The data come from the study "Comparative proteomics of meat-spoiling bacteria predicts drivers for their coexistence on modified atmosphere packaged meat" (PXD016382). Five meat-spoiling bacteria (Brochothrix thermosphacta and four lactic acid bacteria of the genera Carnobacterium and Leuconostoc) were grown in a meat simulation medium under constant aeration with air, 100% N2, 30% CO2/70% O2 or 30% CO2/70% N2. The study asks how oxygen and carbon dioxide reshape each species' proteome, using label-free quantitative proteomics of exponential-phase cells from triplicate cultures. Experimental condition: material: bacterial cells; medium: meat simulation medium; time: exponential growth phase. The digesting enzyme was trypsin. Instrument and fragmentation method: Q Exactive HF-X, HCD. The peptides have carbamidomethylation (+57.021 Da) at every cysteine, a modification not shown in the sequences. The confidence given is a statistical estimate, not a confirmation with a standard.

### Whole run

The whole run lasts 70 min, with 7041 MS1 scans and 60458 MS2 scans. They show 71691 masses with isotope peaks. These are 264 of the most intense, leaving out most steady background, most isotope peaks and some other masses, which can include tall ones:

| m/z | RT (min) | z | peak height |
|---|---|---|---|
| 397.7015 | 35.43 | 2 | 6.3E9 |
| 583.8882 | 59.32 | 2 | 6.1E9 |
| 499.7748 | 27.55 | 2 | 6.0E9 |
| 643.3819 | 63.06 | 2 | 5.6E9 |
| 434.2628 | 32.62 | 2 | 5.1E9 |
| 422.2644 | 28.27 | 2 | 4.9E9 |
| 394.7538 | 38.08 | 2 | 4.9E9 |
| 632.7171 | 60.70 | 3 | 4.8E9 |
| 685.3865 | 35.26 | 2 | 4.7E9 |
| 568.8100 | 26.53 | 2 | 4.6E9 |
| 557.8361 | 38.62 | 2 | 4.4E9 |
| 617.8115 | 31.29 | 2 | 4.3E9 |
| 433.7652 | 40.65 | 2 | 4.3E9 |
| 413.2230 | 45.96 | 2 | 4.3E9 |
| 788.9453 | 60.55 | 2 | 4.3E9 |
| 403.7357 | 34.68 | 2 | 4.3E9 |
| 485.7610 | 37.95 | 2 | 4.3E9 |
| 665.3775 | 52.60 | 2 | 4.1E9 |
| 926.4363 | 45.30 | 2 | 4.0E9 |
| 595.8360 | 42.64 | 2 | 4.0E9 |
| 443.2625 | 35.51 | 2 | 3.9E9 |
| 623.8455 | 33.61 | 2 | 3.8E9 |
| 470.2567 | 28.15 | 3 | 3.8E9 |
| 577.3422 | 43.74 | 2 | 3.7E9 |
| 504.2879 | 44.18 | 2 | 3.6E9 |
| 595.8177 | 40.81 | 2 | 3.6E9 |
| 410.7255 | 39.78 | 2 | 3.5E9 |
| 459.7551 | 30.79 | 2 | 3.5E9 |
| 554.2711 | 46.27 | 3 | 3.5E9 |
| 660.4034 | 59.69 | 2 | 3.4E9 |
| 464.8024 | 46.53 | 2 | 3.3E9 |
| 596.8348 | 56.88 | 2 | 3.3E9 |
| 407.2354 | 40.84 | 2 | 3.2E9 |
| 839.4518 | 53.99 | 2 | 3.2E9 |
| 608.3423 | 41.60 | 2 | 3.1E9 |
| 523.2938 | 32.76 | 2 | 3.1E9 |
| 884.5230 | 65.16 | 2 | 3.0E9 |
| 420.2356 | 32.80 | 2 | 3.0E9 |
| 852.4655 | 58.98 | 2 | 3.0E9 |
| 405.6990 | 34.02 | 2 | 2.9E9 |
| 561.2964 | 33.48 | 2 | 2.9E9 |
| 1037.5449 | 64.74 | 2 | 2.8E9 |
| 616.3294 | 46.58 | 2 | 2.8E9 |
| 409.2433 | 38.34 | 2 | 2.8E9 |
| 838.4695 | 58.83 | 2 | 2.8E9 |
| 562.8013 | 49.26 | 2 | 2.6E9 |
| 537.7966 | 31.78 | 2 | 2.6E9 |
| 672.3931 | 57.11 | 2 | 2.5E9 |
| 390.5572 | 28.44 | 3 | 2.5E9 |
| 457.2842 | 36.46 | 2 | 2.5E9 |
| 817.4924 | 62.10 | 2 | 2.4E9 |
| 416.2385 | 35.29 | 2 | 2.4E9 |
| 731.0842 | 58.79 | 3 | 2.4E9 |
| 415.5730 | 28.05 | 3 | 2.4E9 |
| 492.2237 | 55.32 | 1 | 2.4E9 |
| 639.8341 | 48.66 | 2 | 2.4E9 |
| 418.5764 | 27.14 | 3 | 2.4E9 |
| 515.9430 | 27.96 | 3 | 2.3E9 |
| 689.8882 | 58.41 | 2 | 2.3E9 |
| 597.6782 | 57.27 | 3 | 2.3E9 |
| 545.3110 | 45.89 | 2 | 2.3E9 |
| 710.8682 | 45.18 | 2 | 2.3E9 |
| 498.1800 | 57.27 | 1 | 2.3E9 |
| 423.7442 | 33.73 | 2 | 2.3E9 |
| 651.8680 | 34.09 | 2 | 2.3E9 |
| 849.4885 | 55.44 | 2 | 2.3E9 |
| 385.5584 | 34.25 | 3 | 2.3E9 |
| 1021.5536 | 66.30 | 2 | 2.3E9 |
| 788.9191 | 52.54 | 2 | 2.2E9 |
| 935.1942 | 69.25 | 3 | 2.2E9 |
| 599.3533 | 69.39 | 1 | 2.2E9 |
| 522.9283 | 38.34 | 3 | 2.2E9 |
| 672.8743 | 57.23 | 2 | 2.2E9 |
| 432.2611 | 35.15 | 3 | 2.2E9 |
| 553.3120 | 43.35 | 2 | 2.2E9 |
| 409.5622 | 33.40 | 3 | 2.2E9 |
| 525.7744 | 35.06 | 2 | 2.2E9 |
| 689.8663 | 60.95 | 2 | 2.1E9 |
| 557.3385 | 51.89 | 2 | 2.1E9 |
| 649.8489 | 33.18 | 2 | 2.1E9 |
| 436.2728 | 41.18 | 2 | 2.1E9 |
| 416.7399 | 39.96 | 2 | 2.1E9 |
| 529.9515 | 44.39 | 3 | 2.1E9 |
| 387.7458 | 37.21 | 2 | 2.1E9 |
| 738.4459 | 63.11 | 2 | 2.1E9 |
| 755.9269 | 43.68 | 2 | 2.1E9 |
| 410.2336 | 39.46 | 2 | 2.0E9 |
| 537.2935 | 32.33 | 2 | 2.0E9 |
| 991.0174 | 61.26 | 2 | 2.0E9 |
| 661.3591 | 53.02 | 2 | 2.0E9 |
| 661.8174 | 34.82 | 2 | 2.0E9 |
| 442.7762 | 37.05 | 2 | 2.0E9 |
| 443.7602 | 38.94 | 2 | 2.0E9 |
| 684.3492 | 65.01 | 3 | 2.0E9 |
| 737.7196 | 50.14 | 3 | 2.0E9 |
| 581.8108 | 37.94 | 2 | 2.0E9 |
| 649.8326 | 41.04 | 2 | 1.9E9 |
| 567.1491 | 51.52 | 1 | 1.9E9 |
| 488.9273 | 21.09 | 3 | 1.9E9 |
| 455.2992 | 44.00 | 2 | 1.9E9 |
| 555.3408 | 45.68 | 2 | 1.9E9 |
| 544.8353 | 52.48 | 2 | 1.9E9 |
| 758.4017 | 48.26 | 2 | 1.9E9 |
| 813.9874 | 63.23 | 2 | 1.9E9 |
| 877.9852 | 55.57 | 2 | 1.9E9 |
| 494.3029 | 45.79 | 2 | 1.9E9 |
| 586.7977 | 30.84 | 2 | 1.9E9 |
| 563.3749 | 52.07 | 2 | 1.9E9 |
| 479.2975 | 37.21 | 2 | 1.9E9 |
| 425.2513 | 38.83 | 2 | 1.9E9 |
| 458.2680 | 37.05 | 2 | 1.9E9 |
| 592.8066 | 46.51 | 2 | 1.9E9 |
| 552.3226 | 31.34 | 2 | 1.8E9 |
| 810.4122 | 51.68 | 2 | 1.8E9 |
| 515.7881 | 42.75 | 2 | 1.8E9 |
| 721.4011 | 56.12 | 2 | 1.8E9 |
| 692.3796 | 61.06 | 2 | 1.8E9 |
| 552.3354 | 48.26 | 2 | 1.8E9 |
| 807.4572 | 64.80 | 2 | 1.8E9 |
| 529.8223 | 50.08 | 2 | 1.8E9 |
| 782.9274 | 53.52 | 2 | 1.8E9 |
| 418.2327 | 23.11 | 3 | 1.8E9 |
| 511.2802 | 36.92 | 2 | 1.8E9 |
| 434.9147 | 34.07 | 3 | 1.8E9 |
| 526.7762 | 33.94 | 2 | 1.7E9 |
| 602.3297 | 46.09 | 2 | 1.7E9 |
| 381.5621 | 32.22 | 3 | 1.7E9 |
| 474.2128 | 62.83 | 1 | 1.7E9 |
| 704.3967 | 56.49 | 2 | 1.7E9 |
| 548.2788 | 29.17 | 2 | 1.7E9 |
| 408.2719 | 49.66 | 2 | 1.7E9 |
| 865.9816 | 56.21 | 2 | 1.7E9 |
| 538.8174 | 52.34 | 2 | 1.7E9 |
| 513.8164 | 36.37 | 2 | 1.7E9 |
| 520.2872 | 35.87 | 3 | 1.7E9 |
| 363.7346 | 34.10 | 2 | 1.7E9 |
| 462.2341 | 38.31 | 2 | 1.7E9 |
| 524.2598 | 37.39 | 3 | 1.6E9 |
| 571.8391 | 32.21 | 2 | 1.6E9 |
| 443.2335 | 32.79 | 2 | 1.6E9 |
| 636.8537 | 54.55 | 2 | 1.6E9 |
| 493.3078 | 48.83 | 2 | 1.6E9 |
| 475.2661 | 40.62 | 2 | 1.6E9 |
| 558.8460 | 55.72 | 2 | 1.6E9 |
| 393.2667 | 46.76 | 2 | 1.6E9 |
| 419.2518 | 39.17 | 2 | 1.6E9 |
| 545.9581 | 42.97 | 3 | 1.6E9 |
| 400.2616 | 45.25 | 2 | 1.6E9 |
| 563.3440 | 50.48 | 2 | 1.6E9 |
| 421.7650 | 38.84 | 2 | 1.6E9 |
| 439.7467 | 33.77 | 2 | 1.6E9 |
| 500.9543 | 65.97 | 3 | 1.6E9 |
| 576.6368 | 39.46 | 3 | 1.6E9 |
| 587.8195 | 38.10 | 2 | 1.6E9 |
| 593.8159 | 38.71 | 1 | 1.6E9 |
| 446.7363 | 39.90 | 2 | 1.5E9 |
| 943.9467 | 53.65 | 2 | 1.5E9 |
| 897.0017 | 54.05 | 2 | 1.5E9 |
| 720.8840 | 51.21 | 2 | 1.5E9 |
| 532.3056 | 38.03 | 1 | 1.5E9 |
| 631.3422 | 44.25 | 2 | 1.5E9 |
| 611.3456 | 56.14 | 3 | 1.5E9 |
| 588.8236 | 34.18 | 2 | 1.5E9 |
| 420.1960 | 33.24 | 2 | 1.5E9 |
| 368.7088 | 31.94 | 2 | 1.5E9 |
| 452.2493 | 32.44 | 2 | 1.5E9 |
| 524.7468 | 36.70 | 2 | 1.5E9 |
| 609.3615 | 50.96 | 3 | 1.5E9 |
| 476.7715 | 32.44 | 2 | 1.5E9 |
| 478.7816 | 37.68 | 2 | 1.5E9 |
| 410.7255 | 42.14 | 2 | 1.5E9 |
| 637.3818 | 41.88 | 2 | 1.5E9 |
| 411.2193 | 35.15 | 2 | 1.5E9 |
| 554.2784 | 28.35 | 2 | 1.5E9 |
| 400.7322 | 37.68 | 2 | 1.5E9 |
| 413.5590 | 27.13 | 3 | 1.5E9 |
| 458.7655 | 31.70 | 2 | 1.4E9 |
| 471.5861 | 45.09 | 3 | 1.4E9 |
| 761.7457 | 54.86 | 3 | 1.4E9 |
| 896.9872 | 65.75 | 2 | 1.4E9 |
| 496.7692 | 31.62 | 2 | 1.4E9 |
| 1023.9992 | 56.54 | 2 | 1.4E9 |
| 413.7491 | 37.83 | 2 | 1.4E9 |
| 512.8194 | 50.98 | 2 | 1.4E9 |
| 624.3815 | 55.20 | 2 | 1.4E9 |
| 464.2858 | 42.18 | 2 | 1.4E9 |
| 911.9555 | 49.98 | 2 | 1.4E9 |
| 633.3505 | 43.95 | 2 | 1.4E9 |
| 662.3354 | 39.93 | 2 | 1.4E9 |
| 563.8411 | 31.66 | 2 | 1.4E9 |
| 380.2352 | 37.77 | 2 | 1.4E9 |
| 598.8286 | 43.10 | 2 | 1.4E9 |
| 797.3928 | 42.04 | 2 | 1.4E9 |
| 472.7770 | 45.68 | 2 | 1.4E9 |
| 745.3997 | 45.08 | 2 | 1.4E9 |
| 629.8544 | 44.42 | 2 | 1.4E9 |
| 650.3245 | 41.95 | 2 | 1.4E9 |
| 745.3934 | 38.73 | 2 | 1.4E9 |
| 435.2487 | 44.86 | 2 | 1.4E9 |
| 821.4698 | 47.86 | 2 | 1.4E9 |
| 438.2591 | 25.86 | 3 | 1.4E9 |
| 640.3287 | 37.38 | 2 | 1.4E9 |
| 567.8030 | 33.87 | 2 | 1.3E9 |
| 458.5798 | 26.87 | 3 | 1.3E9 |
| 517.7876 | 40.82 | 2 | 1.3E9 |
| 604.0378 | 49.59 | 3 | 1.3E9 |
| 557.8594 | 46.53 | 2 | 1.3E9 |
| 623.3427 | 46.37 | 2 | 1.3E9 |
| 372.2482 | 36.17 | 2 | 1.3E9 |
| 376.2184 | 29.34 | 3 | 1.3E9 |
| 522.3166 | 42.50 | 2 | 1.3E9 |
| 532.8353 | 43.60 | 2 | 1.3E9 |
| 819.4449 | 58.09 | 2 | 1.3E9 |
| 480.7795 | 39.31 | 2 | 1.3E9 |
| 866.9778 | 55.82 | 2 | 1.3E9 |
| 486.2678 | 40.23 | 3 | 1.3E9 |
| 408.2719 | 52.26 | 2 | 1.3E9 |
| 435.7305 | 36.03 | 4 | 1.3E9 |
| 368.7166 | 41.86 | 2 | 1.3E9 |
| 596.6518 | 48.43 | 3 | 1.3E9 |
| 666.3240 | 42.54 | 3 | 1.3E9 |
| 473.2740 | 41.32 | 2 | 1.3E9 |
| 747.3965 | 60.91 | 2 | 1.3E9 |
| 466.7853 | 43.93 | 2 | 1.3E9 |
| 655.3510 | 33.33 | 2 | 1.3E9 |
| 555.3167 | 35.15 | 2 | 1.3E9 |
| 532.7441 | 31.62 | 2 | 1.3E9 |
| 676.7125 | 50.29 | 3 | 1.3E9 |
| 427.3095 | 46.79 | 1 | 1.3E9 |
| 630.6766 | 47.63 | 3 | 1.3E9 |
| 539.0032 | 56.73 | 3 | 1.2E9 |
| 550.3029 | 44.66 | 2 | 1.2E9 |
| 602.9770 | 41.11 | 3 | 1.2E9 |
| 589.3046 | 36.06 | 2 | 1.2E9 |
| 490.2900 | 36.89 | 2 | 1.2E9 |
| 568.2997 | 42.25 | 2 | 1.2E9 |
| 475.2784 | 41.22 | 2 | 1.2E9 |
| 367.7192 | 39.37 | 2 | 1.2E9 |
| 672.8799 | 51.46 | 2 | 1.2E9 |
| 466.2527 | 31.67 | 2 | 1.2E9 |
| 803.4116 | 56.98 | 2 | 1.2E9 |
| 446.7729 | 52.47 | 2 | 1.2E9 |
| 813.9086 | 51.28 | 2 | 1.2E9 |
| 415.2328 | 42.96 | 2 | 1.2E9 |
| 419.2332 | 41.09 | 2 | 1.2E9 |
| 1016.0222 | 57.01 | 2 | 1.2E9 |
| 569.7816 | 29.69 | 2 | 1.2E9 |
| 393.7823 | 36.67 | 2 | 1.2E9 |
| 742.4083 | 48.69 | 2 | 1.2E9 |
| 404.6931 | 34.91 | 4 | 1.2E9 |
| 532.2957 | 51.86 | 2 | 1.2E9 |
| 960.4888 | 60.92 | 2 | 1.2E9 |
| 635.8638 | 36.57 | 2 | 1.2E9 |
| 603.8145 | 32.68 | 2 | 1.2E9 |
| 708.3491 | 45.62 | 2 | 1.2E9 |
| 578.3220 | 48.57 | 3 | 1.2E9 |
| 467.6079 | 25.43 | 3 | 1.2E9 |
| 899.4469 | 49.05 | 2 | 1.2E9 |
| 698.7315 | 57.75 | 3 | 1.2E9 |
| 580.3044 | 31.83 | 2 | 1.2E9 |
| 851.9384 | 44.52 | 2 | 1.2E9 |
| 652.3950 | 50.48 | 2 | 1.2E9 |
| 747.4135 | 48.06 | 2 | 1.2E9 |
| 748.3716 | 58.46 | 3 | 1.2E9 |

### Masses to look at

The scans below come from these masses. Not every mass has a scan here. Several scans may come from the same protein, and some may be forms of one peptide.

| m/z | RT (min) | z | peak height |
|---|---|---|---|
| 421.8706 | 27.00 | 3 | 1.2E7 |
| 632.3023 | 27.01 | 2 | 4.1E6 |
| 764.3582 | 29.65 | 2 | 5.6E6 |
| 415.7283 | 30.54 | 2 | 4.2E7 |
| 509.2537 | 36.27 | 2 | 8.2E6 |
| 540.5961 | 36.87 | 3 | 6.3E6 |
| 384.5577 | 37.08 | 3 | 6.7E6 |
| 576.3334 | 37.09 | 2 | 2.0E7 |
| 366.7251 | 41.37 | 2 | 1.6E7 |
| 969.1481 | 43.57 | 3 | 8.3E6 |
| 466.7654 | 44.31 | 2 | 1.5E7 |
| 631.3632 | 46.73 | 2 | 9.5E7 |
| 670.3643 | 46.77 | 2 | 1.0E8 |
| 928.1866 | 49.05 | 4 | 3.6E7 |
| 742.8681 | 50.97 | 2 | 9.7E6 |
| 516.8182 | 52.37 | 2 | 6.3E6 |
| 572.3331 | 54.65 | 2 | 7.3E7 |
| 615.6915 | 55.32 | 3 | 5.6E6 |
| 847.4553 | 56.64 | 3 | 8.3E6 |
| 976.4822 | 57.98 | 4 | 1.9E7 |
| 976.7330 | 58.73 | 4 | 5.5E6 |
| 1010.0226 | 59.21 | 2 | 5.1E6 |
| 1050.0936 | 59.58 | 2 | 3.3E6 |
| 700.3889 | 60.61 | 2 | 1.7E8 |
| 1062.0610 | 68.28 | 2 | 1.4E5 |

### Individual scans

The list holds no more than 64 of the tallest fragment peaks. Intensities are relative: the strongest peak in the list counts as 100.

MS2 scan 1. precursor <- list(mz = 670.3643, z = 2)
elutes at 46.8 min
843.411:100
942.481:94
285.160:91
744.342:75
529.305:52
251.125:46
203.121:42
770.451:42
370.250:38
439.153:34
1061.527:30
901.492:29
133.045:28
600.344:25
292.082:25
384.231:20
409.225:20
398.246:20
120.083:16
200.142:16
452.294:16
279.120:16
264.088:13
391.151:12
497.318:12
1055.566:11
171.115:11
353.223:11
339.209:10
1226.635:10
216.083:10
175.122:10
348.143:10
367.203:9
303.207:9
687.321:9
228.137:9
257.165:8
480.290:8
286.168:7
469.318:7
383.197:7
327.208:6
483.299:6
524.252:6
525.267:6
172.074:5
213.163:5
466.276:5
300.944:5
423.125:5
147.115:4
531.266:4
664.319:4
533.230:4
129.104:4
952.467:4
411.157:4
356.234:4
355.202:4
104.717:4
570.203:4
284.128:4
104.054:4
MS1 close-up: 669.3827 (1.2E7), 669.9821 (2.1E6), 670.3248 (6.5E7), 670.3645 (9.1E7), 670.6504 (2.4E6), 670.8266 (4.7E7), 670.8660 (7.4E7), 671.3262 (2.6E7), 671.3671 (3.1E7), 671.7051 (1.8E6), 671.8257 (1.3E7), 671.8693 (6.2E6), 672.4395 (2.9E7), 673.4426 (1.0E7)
Explained peaks:
843.411  y7
942.481  y8
285.160  b3
744.342  y6
370.250  a4
384.231  int GNIV
409.225  y3
398.246  b4
200.142  int NI-CO
497.318  b5
1055.566  y9
171.115  b2
1226.635  y11
175.122  y1
687.321  y5
228.137  int NI
257.165  a3
480.290  b5-NH3
469.318  a5
327.208  int NIV
524.252  y4
172.074  int GN
213.163  int IV
Candidate sequences:
1) IGNIVVGYDYAR (near certain)
Likely also present: FMCMVAAPEGVK [z=2] - y1 147.115, b2 279.120, y3 303.207, b3 439.153, y5 529.305, y6 600.344, y8 770.451, y9 901.492, y10 1061.527

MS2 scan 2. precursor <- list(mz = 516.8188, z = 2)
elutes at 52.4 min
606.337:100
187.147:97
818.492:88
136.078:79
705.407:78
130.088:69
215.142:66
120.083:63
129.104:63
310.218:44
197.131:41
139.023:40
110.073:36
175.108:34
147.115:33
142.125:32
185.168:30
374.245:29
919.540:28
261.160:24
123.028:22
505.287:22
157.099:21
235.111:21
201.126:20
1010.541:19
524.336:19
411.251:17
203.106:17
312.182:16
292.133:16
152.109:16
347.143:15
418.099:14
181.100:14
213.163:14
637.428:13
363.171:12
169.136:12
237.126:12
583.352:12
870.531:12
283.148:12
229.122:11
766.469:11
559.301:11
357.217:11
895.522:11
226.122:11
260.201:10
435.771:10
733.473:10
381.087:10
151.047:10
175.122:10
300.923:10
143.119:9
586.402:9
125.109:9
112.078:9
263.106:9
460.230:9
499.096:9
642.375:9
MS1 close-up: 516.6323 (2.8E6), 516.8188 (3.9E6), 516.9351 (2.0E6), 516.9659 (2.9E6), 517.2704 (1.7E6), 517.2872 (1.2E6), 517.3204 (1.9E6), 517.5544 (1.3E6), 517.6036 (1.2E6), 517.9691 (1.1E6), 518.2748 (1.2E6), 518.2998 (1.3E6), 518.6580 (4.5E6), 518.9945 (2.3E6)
Explained peaks:
606.337  y5
187.147  a2
818.492  y7
705.407  y6
130.088  y1-NH3
215.142  b2
129.104  y1-H2O
310.218  b3-H2O
197.131  b2-H2O
147.115  y1
185.168  int LV-CO
374.245  y3
919.540  y8
505.287  y4
201.126  int VT
347.143  int TMN
213.163  int LV
357.217  y3-NH3
260.201  y2
460.230  int TMNL
Candidate sequences:
1) LTLVTMNLK (near certain)

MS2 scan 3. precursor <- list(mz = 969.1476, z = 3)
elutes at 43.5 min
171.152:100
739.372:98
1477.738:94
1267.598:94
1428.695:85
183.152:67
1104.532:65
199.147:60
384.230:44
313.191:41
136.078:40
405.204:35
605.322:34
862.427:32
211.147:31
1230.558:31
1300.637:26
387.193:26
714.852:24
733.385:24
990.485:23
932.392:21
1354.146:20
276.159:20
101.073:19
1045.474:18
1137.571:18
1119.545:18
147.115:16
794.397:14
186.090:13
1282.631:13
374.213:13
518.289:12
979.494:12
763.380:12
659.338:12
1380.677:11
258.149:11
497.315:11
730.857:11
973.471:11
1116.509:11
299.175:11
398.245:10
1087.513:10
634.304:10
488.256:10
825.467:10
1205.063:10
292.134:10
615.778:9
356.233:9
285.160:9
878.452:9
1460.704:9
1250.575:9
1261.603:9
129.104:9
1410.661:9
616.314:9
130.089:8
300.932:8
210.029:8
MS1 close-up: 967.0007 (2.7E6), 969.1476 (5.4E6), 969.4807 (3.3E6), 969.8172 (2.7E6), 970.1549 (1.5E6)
Explained peaks:
171.152  a2
739.372  y12²⁺
1477.738  y12
1267.598  y10
1428.695  b13
183.152  int PI-CO
1104.532  y9
199.147  b2
384.230  b4
313.191  b3
136.078  Y immonium
405.204  y3
605.322  y5
862.427  y7
211.147  int PI
1300.637  b12
387.193  y3-H2O
714.852  b13²⁺
733.385  y6
990.485  y8
1354.146  y23²⁺
276.159  y2
101.073  Q immonium
1137.571  b11
147.115  y1
794.397  y13-H2O²⁺
186.090  int NA
1282.631  b12-H2O
374.213  int PIY
518.289  y4
979.494  b9
763.380  b14²⁺
1380.677  y11
258.149  y2-H2O
497.315  b5
730.857  y12-NH3²⁺
299.175  int NAI
398.245  int VNAI
1087.513  y9-NH3
634.304  y10²⁺
488.256  int PIYN
1205.063  y20²⁺
292.134  int YQ
356.233  a4
285.160  int VNA
878.452  b8
1460.704  y12-NH3
1250.575  y10-NH3
1261.603  y21²⁺
129.104  y1-H2O
616.314  int PIYNQ
130.089  y1-NH3
Candidate sequences:
1) VVNAIDEHTGTYQPIYNQEQSIEEK (near certain)

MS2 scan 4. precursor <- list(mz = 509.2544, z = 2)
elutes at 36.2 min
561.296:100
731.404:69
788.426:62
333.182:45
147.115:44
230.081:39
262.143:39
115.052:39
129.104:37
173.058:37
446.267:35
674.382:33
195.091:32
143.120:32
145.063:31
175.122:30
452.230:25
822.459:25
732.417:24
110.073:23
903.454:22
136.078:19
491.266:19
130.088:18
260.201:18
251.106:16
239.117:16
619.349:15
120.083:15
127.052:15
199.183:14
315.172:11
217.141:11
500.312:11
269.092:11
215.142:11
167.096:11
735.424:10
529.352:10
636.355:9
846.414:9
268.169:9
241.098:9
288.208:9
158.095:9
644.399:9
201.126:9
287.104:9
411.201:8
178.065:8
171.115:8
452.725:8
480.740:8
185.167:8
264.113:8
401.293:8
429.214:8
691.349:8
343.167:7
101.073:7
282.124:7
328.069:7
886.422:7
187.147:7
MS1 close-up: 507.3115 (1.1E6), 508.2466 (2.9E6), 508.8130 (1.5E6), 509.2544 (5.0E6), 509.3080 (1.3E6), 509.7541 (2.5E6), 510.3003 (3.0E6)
Explained peaks:
561.296  y5
731.404  y7
788.426  y8
333.182  y3
147.115  y1
230.081  b3
262.143  y2
115.052  b2
129.104  y1-H2O
173.058  int GN[+0.9840]
446.267  y4
674.382  y6
143.120  int GL-CO
145.063  int GN[+0.9840]-CO
452.230  y9²⁺
903.454  y9
130.088  y1-NH3
315.172  y3-H2O
269.092  b4-H2O
287.104  b4
171.115  int GL
480.740  y10²⁺
343.167  int N[+0.9840]GGL
886.422  y9-NH3
Candidate sequences:
1) GGN[+0.9840]GGLDLADK (near certain)

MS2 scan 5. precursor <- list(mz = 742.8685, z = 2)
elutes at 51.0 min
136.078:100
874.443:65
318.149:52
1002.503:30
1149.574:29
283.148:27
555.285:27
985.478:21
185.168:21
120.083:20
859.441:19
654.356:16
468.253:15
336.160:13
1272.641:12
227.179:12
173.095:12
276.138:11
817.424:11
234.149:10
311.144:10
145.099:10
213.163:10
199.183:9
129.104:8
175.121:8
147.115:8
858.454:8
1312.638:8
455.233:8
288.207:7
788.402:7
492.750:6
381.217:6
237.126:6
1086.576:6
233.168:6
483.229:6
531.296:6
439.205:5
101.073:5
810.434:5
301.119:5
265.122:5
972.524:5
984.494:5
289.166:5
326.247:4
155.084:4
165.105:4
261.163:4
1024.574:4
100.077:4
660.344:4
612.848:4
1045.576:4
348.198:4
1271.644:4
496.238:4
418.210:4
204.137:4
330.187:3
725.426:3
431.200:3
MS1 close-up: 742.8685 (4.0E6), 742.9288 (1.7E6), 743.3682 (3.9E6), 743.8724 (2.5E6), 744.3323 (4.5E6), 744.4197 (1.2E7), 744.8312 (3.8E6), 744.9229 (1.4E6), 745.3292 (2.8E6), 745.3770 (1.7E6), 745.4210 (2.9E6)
Explained peaks:
136.078  Y immonium
874.443  y8
318.149  b3-H2O
1002.503  y9
1149.574  y10
283.148  int YF-CO
555.285  y5
985.478  y9-NH3
120.083  F immonium
654.356  y6
468.253  y4
336.160  b3
173.095  b2
276.138  int FQ
817.424  y7
234.149  y2
311.144  int YF
145.099  a2
129.104  y1-H2O
147.115  y1
1312.638  y11
455.233  a4
492.750  y9-H2O²⁺
381.217  y3
237.126  int TY-CO
483.229  b4
439.205  int YFQ
101.073  Q immonium
265.122  int TY
984.494  y9-H2O
155.084  b2-H2O
Candidate sequences:
1) ATYFQGYVSSFSK (near certain)

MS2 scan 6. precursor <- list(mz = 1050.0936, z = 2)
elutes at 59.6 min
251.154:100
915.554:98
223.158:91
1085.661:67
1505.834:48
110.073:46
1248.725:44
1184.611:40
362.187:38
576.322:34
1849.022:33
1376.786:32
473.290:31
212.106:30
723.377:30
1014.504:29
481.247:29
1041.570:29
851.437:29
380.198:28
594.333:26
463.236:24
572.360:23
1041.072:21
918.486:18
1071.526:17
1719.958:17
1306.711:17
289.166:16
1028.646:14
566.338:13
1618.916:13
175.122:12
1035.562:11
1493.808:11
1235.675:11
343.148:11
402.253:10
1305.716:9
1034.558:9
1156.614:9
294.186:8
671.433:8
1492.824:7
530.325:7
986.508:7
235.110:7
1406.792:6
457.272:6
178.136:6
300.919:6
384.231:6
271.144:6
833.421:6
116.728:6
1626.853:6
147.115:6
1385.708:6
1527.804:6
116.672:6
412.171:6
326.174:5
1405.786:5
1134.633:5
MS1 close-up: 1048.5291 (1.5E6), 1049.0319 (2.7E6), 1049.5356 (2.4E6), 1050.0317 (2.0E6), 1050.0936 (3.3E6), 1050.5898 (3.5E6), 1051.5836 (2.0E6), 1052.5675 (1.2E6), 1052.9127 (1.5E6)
Explained peaks:
251.154  b2
915.554  y8
223.158  a2
1085.661  y10
1505.834  y13
110.073  H immonium
1248.725  y11
1184.611  b10
362.187  b3-H2O
576.322  b5-H2O
1849.022  y16
1376.786  y12
473.290  y4
723.377  b6
1014.504  b8
481.247  b4
1041.570  prec-NH3²⁺
851.437  b7
380.198  b3
594.333  b5
463.236  b4-H2O
572.360  y5
1041.072  prec-H2O²⁺
1071.526  b9
1719.958  y15
289.166  y2
1028.646  y9
566.338  a5
1618.916  y14
175.122  y1
402.253  y3
1156.614  a10
671.433  y6
986.508  a8
457.272  int IETI
833.421  b7-H2O
1527.804  b13
Candidate sequences:
1) HIETIEQYGLPFVVAINR (very likely)

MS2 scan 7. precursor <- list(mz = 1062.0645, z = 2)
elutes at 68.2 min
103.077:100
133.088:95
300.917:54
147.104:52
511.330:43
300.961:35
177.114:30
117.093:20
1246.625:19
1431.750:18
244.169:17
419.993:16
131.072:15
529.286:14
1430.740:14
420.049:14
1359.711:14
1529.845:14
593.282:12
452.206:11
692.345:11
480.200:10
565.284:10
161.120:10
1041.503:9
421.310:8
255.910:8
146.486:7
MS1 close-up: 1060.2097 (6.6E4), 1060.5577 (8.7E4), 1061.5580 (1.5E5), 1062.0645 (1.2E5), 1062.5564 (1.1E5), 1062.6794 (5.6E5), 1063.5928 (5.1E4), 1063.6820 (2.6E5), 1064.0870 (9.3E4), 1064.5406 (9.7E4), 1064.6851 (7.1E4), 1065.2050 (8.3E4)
Explained peaks:
511.330  y5
1246.625  y12
1431.750  y14 M+1
244.169  y2
1430.740  y14
1359.711  y13
1529.845  y15
593.282  b6
692.345  b7
480.200  b5
565.284  a6
Candidate sequences:
1) M[+15.9949]GAGFIVALTGDVMTMPGLPK via the M+1 peak (very likely)

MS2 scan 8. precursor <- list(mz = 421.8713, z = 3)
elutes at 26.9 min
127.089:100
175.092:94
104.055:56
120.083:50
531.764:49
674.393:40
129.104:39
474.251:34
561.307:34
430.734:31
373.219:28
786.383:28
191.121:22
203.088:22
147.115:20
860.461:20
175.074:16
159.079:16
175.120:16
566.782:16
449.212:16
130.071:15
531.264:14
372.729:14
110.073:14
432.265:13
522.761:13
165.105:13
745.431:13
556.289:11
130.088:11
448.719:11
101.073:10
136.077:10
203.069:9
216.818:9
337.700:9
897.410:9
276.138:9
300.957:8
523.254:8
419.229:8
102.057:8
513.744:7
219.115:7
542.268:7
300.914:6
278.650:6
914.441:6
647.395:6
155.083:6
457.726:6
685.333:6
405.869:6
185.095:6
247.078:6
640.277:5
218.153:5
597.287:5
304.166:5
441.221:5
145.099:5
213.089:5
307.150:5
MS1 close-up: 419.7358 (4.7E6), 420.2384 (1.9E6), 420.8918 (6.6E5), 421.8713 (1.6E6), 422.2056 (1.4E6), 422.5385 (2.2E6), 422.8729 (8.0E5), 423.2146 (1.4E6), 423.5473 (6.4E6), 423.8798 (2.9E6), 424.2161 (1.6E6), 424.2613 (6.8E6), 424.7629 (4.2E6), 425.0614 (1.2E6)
Explained peaks:
175.092  a2
104.055  M immonium
120.083  F immonium
129.104  y1-H2O
786.383  y7
203.088  b2
147.115  y1
566.782  y10²⁺
449.212  y8-NH3²⁺
531.264  y9²⁺
110.073  H immonium
556.289  y5
130.088  y1-NH3
448.719  y8-H2O²⁺
101.073  Q immonium
897.410  y8-NH3
419.229  y4
102.057  E immonium
278.650  y5²⁺
914.441  y8
457.726  y8²⁺
685.333  y6
218.153  y2
Candidate sequences:
1) MAFQTEHSNAK (near certain)

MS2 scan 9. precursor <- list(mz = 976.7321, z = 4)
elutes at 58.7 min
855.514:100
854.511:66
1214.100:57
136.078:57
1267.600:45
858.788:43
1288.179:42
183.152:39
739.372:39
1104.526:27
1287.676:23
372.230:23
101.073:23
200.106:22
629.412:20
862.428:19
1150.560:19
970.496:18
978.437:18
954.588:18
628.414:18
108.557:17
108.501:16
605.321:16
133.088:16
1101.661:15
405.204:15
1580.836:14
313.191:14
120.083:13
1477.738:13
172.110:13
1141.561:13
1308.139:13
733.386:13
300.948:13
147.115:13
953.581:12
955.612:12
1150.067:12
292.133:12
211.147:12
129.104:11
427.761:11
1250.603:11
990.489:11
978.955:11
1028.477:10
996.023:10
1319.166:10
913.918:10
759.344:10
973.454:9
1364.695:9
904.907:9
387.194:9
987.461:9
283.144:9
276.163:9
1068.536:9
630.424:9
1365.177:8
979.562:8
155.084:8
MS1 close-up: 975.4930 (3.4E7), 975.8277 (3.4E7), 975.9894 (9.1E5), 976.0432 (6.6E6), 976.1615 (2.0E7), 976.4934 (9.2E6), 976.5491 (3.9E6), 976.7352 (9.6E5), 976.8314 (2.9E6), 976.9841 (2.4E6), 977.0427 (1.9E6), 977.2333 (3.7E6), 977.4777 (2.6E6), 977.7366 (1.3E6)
Compared with scan 3, this peptide measures about 998.48 Da heavier. The peaks in common include that scan's y5, y6, y7, y8, y9, y10, y12 and y12²⁺. Shifted by that mass, divided by the ion's charge: scan 3's b13²⁺ to 1214.100 (b24²⁺ here).
Explained peaks:
1214.100  b24²⁺
136.078  Y immonium
1267.600  y10
739.372  y12²⁺
1104.526  y9
101.073  Q immonium
862.428  y7
1150.560  b23²⁺ M+1
605.321  y5
405.204  y3
313.191  int VVN
1477.738  y12
733.386  y6
147.115  y1
1150.067  b23²⁺
129.104  y1-H2O
990.489  y8
1319.166  b26²⁺
973.454  y8-NH3
1364.695  b15-H2O
387.194  y3-H2O
276.163  y2
1068.536  b22²⁺
Candidate sequences:
1) GGN[+0.9840]GGLDLADKVVNAIDEHTGTYQPIYNQEQSIEEK (toss-up)
2) GGNGGLDLADKVVN[+0.9840]AIDEHTGTYQPIYNQEQSIEEK (long shot)

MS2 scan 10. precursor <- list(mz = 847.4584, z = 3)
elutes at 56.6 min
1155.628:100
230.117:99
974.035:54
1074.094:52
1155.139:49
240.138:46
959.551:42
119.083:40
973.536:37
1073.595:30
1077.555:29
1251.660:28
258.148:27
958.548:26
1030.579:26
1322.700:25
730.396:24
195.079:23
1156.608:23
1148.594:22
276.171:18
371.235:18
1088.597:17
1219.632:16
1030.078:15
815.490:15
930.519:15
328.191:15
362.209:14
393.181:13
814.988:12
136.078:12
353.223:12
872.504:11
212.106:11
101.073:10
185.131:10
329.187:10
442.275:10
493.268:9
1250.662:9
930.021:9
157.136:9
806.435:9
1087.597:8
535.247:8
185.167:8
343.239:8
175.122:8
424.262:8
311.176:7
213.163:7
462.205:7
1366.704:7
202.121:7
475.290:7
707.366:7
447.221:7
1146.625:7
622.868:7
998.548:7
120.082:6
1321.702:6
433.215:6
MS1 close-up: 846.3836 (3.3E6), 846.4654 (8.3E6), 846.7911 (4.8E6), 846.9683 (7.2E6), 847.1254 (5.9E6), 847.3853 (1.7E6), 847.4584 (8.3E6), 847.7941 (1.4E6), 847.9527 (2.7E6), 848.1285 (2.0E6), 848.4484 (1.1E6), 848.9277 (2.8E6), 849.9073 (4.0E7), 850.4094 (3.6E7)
Explained peaks:
230.117  b2
974.035  y18²⁺ M+1
1074.094  y20²⁺ M+1
973.536  y18²⁺
1073.595  y20²⁺
1030.579  y19²⁺ M+1
371.235  int TLVG
1030.078  y19²⁺
815.490  y15²⁺ M+1
930.519  y17²⁺ M+1
393.181  b3
814.988  y15²⁺
136.078  Y immonium
872.504  y16²⁺
212.106  b2-H2O
101.073  Q immonium
930.021  y17²⁺
175.122  y1
462.205  b4-H2O
202.121  a2
622.868  y11²⁺
120.082  F immonium
433.215  int EGFV
Candidate sequences:
1) TQYSLSDDATLVGRPEGFVITIR via the M+2 peak (very likely)

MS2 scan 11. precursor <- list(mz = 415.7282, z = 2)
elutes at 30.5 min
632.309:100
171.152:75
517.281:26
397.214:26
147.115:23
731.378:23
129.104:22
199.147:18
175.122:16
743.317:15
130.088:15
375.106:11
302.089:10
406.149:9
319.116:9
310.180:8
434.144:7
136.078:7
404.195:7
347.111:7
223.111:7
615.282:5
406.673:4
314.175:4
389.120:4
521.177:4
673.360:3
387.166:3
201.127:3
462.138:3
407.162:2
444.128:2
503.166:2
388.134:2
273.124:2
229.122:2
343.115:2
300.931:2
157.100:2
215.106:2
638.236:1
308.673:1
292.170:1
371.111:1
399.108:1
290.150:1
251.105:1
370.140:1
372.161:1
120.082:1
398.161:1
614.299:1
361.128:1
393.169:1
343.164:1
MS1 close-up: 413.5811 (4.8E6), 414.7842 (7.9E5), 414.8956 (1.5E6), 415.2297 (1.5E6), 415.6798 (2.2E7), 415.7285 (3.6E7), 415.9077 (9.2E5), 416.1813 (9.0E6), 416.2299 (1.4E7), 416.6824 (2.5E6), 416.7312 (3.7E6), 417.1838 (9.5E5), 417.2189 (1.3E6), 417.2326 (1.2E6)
Explained peaks:
632.309  y5
171.152  a2
517.281  y4
731.378  y6
199.147  b2
175.122  y1
404.195  y3
615.282  y5-NH3
314.175  b3
387.166  y3-NH3
201.127  int DL-CO
273.124  y2-NH3
229.122  int DL
215.106  int VD
290.150  y2
614.299  y5-H2O
343.164  int DLN
Candidate sequences:
1) VVDLNDR (near certain)

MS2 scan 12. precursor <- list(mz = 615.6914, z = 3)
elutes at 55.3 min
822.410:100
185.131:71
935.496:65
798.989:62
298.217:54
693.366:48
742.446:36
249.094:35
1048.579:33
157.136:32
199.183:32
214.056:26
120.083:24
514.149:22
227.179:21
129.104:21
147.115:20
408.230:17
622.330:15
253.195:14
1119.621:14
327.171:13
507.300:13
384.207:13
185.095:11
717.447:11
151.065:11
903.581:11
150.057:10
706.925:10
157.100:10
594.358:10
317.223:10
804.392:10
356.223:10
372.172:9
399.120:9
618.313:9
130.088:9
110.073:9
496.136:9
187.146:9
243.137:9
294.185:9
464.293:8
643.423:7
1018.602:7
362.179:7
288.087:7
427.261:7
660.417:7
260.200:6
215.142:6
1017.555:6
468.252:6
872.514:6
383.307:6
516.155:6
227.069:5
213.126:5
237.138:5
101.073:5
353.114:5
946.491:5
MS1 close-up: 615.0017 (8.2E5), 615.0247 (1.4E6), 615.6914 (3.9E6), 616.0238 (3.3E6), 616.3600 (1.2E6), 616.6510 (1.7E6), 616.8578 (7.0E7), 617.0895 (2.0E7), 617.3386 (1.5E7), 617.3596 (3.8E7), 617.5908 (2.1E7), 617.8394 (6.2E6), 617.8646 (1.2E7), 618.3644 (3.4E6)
Explained peaks:
798.989  y15²⁺
298.217  int IAL
742.446  y14²⁺
249.094  b2
120.083  F immonium
129.104  y1-H2O
147.115  y1
185.095  b2-CH4SO
706.925  y13²⁺
594.358  prec-CH4SO³⁺
317.223  y3
130.088  y1-NH3
464.293  y4
362.179  b3
660.417  y6
260.200  y2
872.514  y16²⁺
Candidate sequences:
1) TM[+15.9949]IALREPSLGPVFGLK (near certain)

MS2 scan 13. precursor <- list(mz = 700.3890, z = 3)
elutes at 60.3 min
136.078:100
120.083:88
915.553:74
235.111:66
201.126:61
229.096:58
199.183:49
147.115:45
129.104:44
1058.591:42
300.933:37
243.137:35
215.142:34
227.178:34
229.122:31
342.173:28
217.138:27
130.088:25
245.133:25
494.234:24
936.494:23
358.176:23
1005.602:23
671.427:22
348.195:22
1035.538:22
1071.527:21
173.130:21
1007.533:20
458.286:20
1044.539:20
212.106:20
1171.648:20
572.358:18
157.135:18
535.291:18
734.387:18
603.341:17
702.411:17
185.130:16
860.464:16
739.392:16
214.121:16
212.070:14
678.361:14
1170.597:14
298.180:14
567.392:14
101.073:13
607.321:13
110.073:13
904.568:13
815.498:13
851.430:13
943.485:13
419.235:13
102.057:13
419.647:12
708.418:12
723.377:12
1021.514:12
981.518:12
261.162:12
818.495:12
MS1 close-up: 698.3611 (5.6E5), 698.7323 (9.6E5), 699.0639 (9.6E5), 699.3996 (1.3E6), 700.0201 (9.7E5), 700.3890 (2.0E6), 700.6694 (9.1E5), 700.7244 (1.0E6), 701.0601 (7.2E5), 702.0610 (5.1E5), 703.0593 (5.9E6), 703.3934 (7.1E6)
The same neutral mass as scan 6, in a different charge state. The peaks in common include scan 6's b6, b7, b9, y5, y6 and y8.
Explained peaks:
136.078  Y immonium
120.083  F immonium
915.553  y8
671.427  y6
1071.527  b9
458.286  y8²⁺
572.358  y5
101.073  Q immonium
110.073  H immonium
851.430  b7
102.057  E immonium
723.377  b6
818.495  y7
Candidate sequences:
1) HIETIEQYGLPFVVAINR (very likely)

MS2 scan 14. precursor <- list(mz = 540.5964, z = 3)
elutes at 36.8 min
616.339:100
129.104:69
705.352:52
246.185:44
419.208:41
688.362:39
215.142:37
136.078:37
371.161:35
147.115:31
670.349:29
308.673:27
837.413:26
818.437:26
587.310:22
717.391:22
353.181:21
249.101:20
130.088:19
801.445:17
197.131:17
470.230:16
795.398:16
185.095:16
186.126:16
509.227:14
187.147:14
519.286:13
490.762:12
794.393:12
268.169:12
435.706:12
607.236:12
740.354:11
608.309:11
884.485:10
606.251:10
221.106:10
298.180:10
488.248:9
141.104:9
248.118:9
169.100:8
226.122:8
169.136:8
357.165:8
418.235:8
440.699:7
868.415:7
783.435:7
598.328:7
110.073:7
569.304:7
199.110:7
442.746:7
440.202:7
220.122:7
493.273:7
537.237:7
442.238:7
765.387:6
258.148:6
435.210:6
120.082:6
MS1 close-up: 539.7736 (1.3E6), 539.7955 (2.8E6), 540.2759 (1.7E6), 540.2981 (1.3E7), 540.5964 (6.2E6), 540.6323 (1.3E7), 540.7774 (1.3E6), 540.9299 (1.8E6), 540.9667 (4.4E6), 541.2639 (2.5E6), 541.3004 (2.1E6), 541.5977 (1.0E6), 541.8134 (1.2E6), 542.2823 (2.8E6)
Explained peaks:
129.104  y1-H2O
705.352  y6
136.078  Y immonium
147.115  y1
353.181  y6²⁺
249.101  b2-NH3
130.088  y1-NH3
509.227  b4
607.236  b5-NH3
608.309  y5
606.251  b5-H2O
248.118  b2-H2O
357.165  int PVC
868.415  y7
110.073  H immonium
Candidate sequences:
1) QHGWDKYPVCMAK (very likely)
Likely also present: KEETVTITTPTGDVK [z=3] - y2 246.185, b2 258.148, y4 418.235, y5 519.286, b5 587.310, y6 616.339, b6 688.362, y7 717.391, b7 801.445, y8 818.437

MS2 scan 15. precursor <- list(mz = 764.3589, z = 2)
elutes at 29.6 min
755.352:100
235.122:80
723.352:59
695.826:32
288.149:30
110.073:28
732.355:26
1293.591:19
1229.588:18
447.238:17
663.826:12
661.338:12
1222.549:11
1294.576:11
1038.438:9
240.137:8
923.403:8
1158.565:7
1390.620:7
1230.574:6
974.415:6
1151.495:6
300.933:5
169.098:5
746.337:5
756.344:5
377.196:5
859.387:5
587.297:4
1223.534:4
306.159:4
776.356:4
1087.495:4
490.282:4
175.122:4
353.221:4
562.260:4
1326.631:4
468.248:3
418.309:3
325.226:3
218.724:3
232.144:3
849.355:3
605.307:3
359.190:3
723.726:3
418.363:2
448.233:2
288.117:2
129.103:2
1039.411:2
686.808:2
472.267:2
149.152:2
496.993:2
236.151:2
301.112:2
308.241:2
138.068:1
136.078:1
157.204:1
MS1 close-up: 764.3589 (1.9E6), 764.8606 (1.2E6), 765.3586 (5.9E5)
Explained peaks:
755.352  prec-H2O²⁺
235.122  b2
695.826  y13²⁺
288.149  b3-H2O
110.073  H immonium
732.355  prec-CH4SO²⁺
1293.591  y12
1229.588  y12-CH4SO
447.238  y4
663.826  y13-CH4SO²⁺
661.338  y6
1222.549  y11
1038.438  y9
240.137  int PAA
923.403  y8
1390.620  y13
1151.495  y10
169.098  int PA
377.196  b4
587.297  b6-H2O
306.159  b3
776.356  y7
490.282  b5
175.122  y1
353.221  int PAAL
562.260  y5
468.248  int PAALD
232.144  y2
849.355  b8-H2O
605.307  b6
359.190  b4-H2O
686.808  y13-H2O²⁺
472.267  b5-H2O
Candidate sequences:
1) HPAALDM[+15.9949]DVDNTGR (near certain)

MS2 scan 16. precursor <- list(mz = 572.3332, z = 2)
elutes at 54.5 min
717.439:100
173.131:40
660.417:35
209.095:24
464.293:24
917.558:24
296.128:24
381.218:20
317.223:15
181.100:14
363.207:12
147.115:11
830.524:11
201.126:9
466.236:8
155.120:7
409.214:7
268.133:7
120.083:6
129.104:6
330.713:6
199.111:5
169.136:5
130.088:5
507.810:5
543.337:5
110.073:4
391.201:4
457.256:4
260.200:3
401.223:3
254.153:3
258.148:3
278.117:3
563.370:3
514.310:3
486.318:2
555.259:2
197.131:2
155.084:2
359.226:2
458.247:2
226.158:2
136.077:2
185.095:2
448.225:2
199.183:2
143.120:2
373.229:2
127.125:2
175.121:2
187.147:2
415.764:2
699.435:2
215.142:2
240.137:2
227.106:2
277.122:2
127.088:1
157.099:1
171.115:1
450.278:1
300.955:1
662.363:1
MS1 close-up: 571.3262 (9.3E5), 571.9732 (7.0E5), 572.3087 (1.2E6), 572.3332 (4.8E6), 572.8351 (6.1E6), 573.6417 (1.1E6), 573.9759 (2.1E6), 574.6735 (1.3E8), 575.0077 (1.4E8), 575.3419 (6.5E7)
Compared with scan 12, the neutral mass is about 701.40 Da lighter. Recurring here: scan 12's y1, y2, y3, y4 and y6.
Explained peaks:
717.439  y7
173.131  int SL-CO
660.417  y6
209.095  b2-H2O
464.293  y4
917.558  y9
296.128  b3-H2O
317.223  y3
147.115  y1
830.524  y8
201.126  int SL
466.236  b5-H2O
409.214  b4-H2O
120.083  F immonium
129.104  y1-H2O
330.713  y6²⁺
199.111  a2
169.136  int PV-CO
130.088  y1-NH3
507.810  y10²⁺
260.200  y2
401.223  int GPVF
254.153  int GPV
258.148  int SLG
514.310  int PVFGL
197.131  int PV
155.084  int GP
359.226  y7²⁺
185.095  int PS
143.120  int LG-CO
415.764  y8²⁺
240.137  int SLG-H2O
227.106  b2
127.088  int GP-CO
157.099  int PS-CO
171.115  int LG
450.278  y9-H2O²⁺
662.363  b7-H2O
Candidate sequences:
1) EPSLGPVFGLK (near certain)

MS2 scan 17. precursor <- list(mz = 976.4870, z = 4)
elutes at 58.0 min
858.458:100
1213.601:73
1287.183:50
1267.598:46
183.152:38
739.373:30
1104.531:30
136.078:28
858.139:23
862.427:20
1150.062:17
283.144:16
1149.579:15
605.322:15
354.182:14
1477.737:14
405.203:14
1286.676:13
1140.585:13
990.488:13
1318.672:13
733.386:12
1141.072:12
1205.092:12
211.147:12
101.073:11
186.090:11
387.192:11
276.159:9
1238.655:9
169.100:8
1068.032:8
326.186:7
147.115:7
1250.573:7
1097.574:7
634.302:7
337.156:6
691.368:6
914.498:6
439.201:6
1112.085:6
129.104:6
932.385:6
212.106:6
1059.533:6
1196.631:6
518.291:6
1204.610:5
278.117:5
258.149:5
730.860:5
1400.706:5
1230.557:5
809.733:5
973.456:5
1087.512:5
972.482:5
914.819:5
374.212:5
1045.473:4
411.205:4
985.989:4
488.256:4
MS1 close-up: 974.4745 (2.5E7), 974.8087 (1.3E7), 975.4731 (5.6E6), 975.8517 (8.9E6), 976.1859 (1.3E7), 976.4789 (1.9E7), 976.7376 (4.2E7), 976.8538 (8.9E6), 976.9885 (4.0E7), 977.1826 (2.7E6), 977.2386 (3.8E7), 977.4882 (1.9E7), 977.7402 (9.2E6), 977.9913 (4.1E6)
Against scan 3, the neutral mass is about 997.50 Da heavier. Shared peaks include that scan's y6, y7, y8, y9, y10, y10²⁺, y12 and y12²⁺. Moved by the same mass, divided by the ion's charge: scan 3's b13²⁺ to 1213.601 (b24²⁺ here).
Explained peaks:
1213.601  b24²⁺
1267.598  y10
183.152  int PI-CO
739.373  y12²⁺
1104.531  y9
136.078  Y immonium
862.427  y7
1149.579  b23²⁺
605.322  y5
1477.737  y12
405.203  y3
990.488  y8
1318.672  b26²⁺
733.386  y6
1205.092  b24-NH3²⁺
211.147  int PI
101.073  Q immonium
186.090  int NA
387.192  y3-H2O
276.159  y2
1068.032  b22²⁺
147.115  y1
1250.573  y10-NH3
1097.574  b12
634.302  y10²⁺
691.368  b15²⁺
439.201  b6-NH3
129.104  y1-H2O
1059.533  b22-NH3²⁺
518.291  y4
278.117  int YN
258.149  y2-H2O
730.860  y12-NH3²⁺
973.456  y8-NH3
1087.512  y9-NH3
972.482  y8-H2O
374.212  int PIY
488.256  int PIYN
Candidate sequences:
1) GGNGGLDLADKVVNAIDEHTGTYQPIYNQEQSIEEK (very likely)

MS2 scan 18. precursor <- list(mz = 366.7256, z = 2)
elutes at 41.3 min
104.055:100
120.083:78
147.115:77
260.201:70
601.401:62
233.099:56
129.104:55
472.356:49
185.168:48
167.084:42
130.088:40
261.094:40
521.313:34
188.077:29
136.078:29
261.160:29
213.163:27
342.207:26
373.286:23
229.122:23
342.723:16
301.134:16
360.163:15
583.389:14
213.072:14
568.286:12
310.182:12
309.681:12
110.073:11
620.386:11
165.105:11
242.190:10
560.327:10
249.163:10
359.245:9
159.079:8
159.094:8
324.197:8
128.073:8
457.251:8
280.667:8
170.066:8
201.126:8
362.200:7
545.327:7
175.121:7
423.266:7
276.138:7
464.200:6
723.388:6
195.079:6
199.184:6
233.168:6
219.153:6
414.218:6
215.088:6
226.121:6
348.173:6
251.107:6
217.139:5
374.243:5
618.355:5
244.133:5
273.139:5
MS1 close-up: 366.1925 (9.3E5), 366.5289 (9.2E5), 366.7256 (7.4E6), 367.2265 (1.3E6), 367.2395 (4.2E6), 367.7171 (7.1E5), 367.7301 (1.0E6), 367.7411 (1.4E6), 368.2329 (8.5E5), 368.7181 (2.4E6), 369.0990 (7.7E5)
Explained peaks: -
Candidate sequences: no confident match

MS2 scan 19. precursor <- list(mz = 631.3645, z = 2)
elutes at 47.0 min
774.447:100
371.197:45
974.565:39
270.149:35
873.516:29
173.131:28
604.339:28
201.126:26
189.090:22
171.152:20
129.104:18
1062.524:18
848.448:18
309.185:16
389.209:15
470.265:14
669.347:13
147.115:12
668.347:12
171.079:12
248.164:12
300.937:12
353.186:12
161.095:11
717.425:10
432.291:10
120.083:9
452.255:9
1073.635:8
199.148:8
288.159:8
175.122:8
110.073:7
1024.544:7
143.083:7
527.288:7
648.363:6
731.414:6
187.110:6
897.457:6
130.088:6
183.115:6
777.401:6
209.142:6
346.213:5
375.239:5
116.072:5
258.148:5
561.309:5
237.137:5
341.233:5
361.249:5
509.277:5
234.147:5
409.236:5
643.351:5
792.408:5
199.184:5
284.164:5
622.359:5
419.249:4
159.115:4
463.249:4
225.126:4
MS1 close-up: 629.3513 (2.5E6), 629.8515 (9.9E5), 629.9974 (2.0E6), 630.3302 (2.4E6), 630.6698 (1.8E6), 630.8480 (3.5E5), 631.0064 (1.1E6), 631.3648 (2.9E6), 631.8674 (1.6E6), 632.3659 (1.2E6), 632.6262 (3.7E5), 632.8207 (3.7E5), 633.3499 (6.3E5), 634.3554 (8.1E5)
Explained peaks:
774.447  y8
371.197  b4-H2O
974.565  y10
270.149  b3-H2O
873.516  y9
173.131  int TV-CO
604.339  y6
201.126  int TV
189.090  b2
129.104  y1-H2O
389.209  b4
470.265  b5-H2O
147.115  y1
171.079  b2-H2O
248.164  y2
161.095  a2
717.425  y7
432.291  y4
1073.635  y11
288.159  b3
527.288  b6-H2O
130.088  y1-NH3
183.115  int TV-H2O
258.148  int TVG
361.249  y3
622.359  prec-H2O²⁺
Candidate sequences:
1) STVTVGLGDALTK (near certain)
Likely also present: RIAPDDIDTVDM[+15.9949]AIGAAK [z=3] - b3 341.233, y4 346.213, b6 668.347, y8 792.408

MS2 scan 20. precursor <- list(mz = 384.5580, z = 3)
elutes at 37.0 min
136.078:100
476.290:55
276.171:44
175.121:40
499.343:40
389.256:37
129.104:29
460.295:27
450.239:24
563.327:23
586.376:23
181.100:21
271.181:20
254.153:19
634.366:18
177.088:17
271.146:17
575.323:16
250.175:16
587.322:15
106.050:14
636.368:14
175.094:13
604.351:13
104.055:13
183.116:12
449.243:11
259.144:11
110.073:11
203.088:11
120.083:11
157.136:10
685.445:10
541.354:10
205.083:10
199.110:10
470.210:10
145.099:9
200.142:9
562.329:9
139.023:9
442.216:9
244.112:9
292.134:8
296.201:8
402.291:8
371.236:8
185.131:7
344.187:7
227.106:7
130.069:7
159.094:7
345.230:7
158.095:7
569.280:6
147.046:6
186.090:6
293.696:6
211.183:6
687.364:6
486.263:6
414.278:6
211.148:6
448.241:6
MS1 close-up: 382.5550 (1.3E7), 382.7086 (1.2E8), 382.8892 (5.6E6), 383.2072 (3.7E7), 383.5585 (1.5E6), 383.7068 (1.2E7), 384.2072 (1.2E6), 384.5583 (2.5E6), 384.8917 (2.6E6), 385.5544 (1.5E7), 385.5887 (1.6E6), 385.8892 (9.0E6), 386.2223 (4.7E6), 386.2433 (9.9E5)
Explained peaks:
136.078  Y immonium
276.171  y2
175.121  y1
389.256  y3
460.295  y4
575.323  y5
183.116  b2-NH3
259.144  y2-NH3
200.142  b2
296.201  b3-NH3
158.095  y1-NH3
414.278  b4
Candidate sequences:
1) AKLTYDALTR (near certain)

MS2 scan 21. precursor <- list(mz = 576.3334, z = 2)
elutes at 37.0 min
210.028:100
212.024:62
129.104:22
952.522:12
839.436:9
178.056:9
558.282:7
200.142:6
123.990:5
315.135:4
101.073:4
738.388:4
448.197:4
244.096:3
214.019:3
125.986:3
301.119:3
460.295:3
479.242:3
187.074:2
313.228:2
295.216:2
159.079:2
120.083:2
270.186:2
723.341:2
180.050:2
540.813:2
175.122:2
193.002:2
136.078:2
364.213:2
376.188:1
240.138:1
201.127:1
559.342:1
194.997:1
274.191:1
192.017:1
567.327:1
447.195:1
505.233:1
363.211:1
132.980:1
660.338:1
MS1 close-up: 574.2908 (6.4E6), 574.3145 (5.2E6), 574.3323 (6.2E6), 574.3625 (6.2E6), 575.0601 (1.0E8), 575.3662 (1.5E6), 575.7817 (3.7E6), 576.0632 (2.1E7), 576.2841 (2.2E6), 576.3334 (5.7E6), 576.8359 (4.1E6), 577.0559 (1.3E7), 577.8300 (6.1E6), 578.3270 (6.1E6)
The same neutral mass as scan 20, at another charge and at about the same time. Recurring here: scan 20's b2, y1 and y4.
Explained peaks:
952.522  y8
839.436  y7
200.142  b2
738.388  y6
460.295  y4
313.228  b3
295.216  b3-H2O
540.813  y9²⁺
175.122  y1
136.078  Y immonium
567.327  prec-H2O²⁺
Candidate sequences:
1) AKLTYDALTR (near certain)

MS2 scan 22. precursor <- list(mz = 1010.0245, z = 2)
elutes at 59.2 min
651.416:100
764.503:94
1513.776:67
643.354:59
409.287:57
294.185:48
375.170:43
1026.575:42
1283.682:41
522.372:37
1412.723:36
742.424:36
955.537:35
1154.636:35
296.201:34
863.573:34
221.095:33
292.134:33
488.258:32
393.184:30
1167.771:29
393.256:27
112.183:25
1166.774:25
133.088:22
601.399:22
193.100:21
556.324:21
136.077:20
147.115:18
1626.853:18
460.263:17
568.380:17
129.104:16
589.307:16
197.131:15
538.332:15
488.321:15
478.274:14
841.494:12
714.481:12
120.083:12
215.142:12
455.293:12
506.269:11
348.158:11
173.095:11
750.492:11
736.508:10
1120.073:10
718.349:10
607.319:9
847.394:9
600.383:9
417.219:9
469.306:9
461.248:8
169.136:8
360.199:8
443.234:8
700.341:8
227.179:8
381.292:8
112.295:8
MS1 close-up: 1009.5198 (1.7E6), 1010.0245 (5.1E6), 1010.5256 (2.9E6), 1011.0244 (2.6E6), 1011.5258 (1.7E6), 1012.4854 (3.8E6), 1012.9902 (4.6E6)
Explained peaks:
1513.776  y13
643.354  y5
294.185  y2
375.170  b4-H2O
1026.575  y9
1283.682  y11
1412.723  y12
742.424  y6
955.537  y8
1154.636  y10
221.095  b2
292.134  b3
488.258  b5-H2O
393.184  b4
393.256  y3
193.100  a2
556.324  y4
136.077  Y immonium
147.115  y1
1626.853  y14
129.104  y1-H2O
589.307  b6-H2O
197.131  int TL-H2O
478.274  a5
841.494  y7
120.083  F immonium
215.142  int TL
506.269  b5
173.095  int AT
718.349  b7-H2O
607.319  b6
847.394  b8-H2O
Candidate sequences:
1) GYATLTEEQANVVSYVFK (near certain)

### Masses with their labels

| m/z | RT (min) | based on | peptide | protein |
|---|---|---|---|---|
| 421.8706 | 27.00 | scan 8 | MAFQTEHSNAK | Phage major tail protein, TP901-1 family (A0A1D2KIC1) |
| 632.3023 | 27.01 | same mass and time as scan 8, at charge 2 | MAFQTEHSNAK | Phage major tail protein, TP901-1 family (A0A1D2KIC1) |
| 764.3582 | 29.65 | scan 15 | HPAALDM[+15.9949]DVDNTGR | fhs |
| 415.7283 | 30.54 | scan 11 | VVDLNDR | fhs |
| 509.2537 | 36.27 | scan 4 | GGN[+0.9840]GGLDLADK | fhs |
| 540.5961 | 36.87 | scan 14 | QHGWDKYPVCMAK | fhs |
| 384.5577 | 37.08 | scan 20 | AKLTYDALTR | fhs |
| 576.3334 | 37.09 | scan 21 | AKLTYDALTR | fhs |
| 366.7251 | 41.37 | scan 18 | unlabelled | - |
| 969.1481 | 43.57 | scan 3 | VVNAIDEHTGTYQPIYNQEQSIEEK | a variant or close relative of fhs |
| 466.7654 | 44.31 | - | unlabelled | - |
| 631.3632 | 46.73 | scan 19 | STVTVGLGDALTK | fhs |
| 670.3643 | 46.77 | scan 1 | IGNIVVGYDYAR | fhs |
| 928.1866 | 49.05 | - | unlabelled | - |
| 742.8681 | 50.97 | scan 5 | ATYFQGYVSSFSK | Phage major tail protein, TP901-1 family (A0A1D2KIC1) |
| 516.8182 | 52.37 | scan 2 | LTLVTMNLK | Putative TetR family transcriptional regulator (A0A1D2KRU2) |
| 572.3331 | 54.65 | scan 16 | EPSLGPVFGLK | fhs |
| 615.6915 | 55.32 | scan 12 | TM[+15.9949]IALREPSLGPVFGLK | fhs |
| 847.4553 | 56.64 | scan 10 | TQYSLSDDATLVGRPEGFVITIR via the M+2 peak | fhs |
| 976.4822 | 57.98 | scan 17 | GGNGGLDLADKVVNAIDEHTGTYQPIYNQEQSIEEK | a variant or close relative of fhs |
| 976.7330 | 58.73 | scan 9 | GGN[+0.9840]GGLDLADKVVNAIDEHTGTYQPIYNQEQSIEEK (uncertain) | a variant or close relative of fhs, if the peptide is right |
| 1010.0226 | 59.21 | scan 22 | GYATLTEEQANVVSYVFK | Phage major tail protein, TP901-1 family (A0A1D2KIC1) |
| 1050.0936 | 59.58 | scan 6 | HIETIEQYGLPFVVAINR | fhs |
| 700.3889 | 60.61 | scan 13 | HIETIEQYGLPFVVAINR | fhs |
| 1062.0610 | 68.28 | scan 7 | M[+15.9949]GAGFIVALTGDVMTMPGLPK via the M+1 peak | fhs |

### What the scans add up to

- Scans 1, 3, 4, 6, 7, 10, 11, 12, 13, 14, 15, 16, 17, 19, 20 and 21: 14 peptides of Formate--tetrahydrofolate ligase (fhs, A0A2X0RNJ5) or of its close relatives. Scan 9 may belong here too.
- Scans 5, 8 and 22: 3 peptides of Phage major tail protein, TP901-1 family (BTBSAS_20276, A0A1D2KIC1). These scans cover residues 28-38, 109-121 and 144-161 of its 174 residues.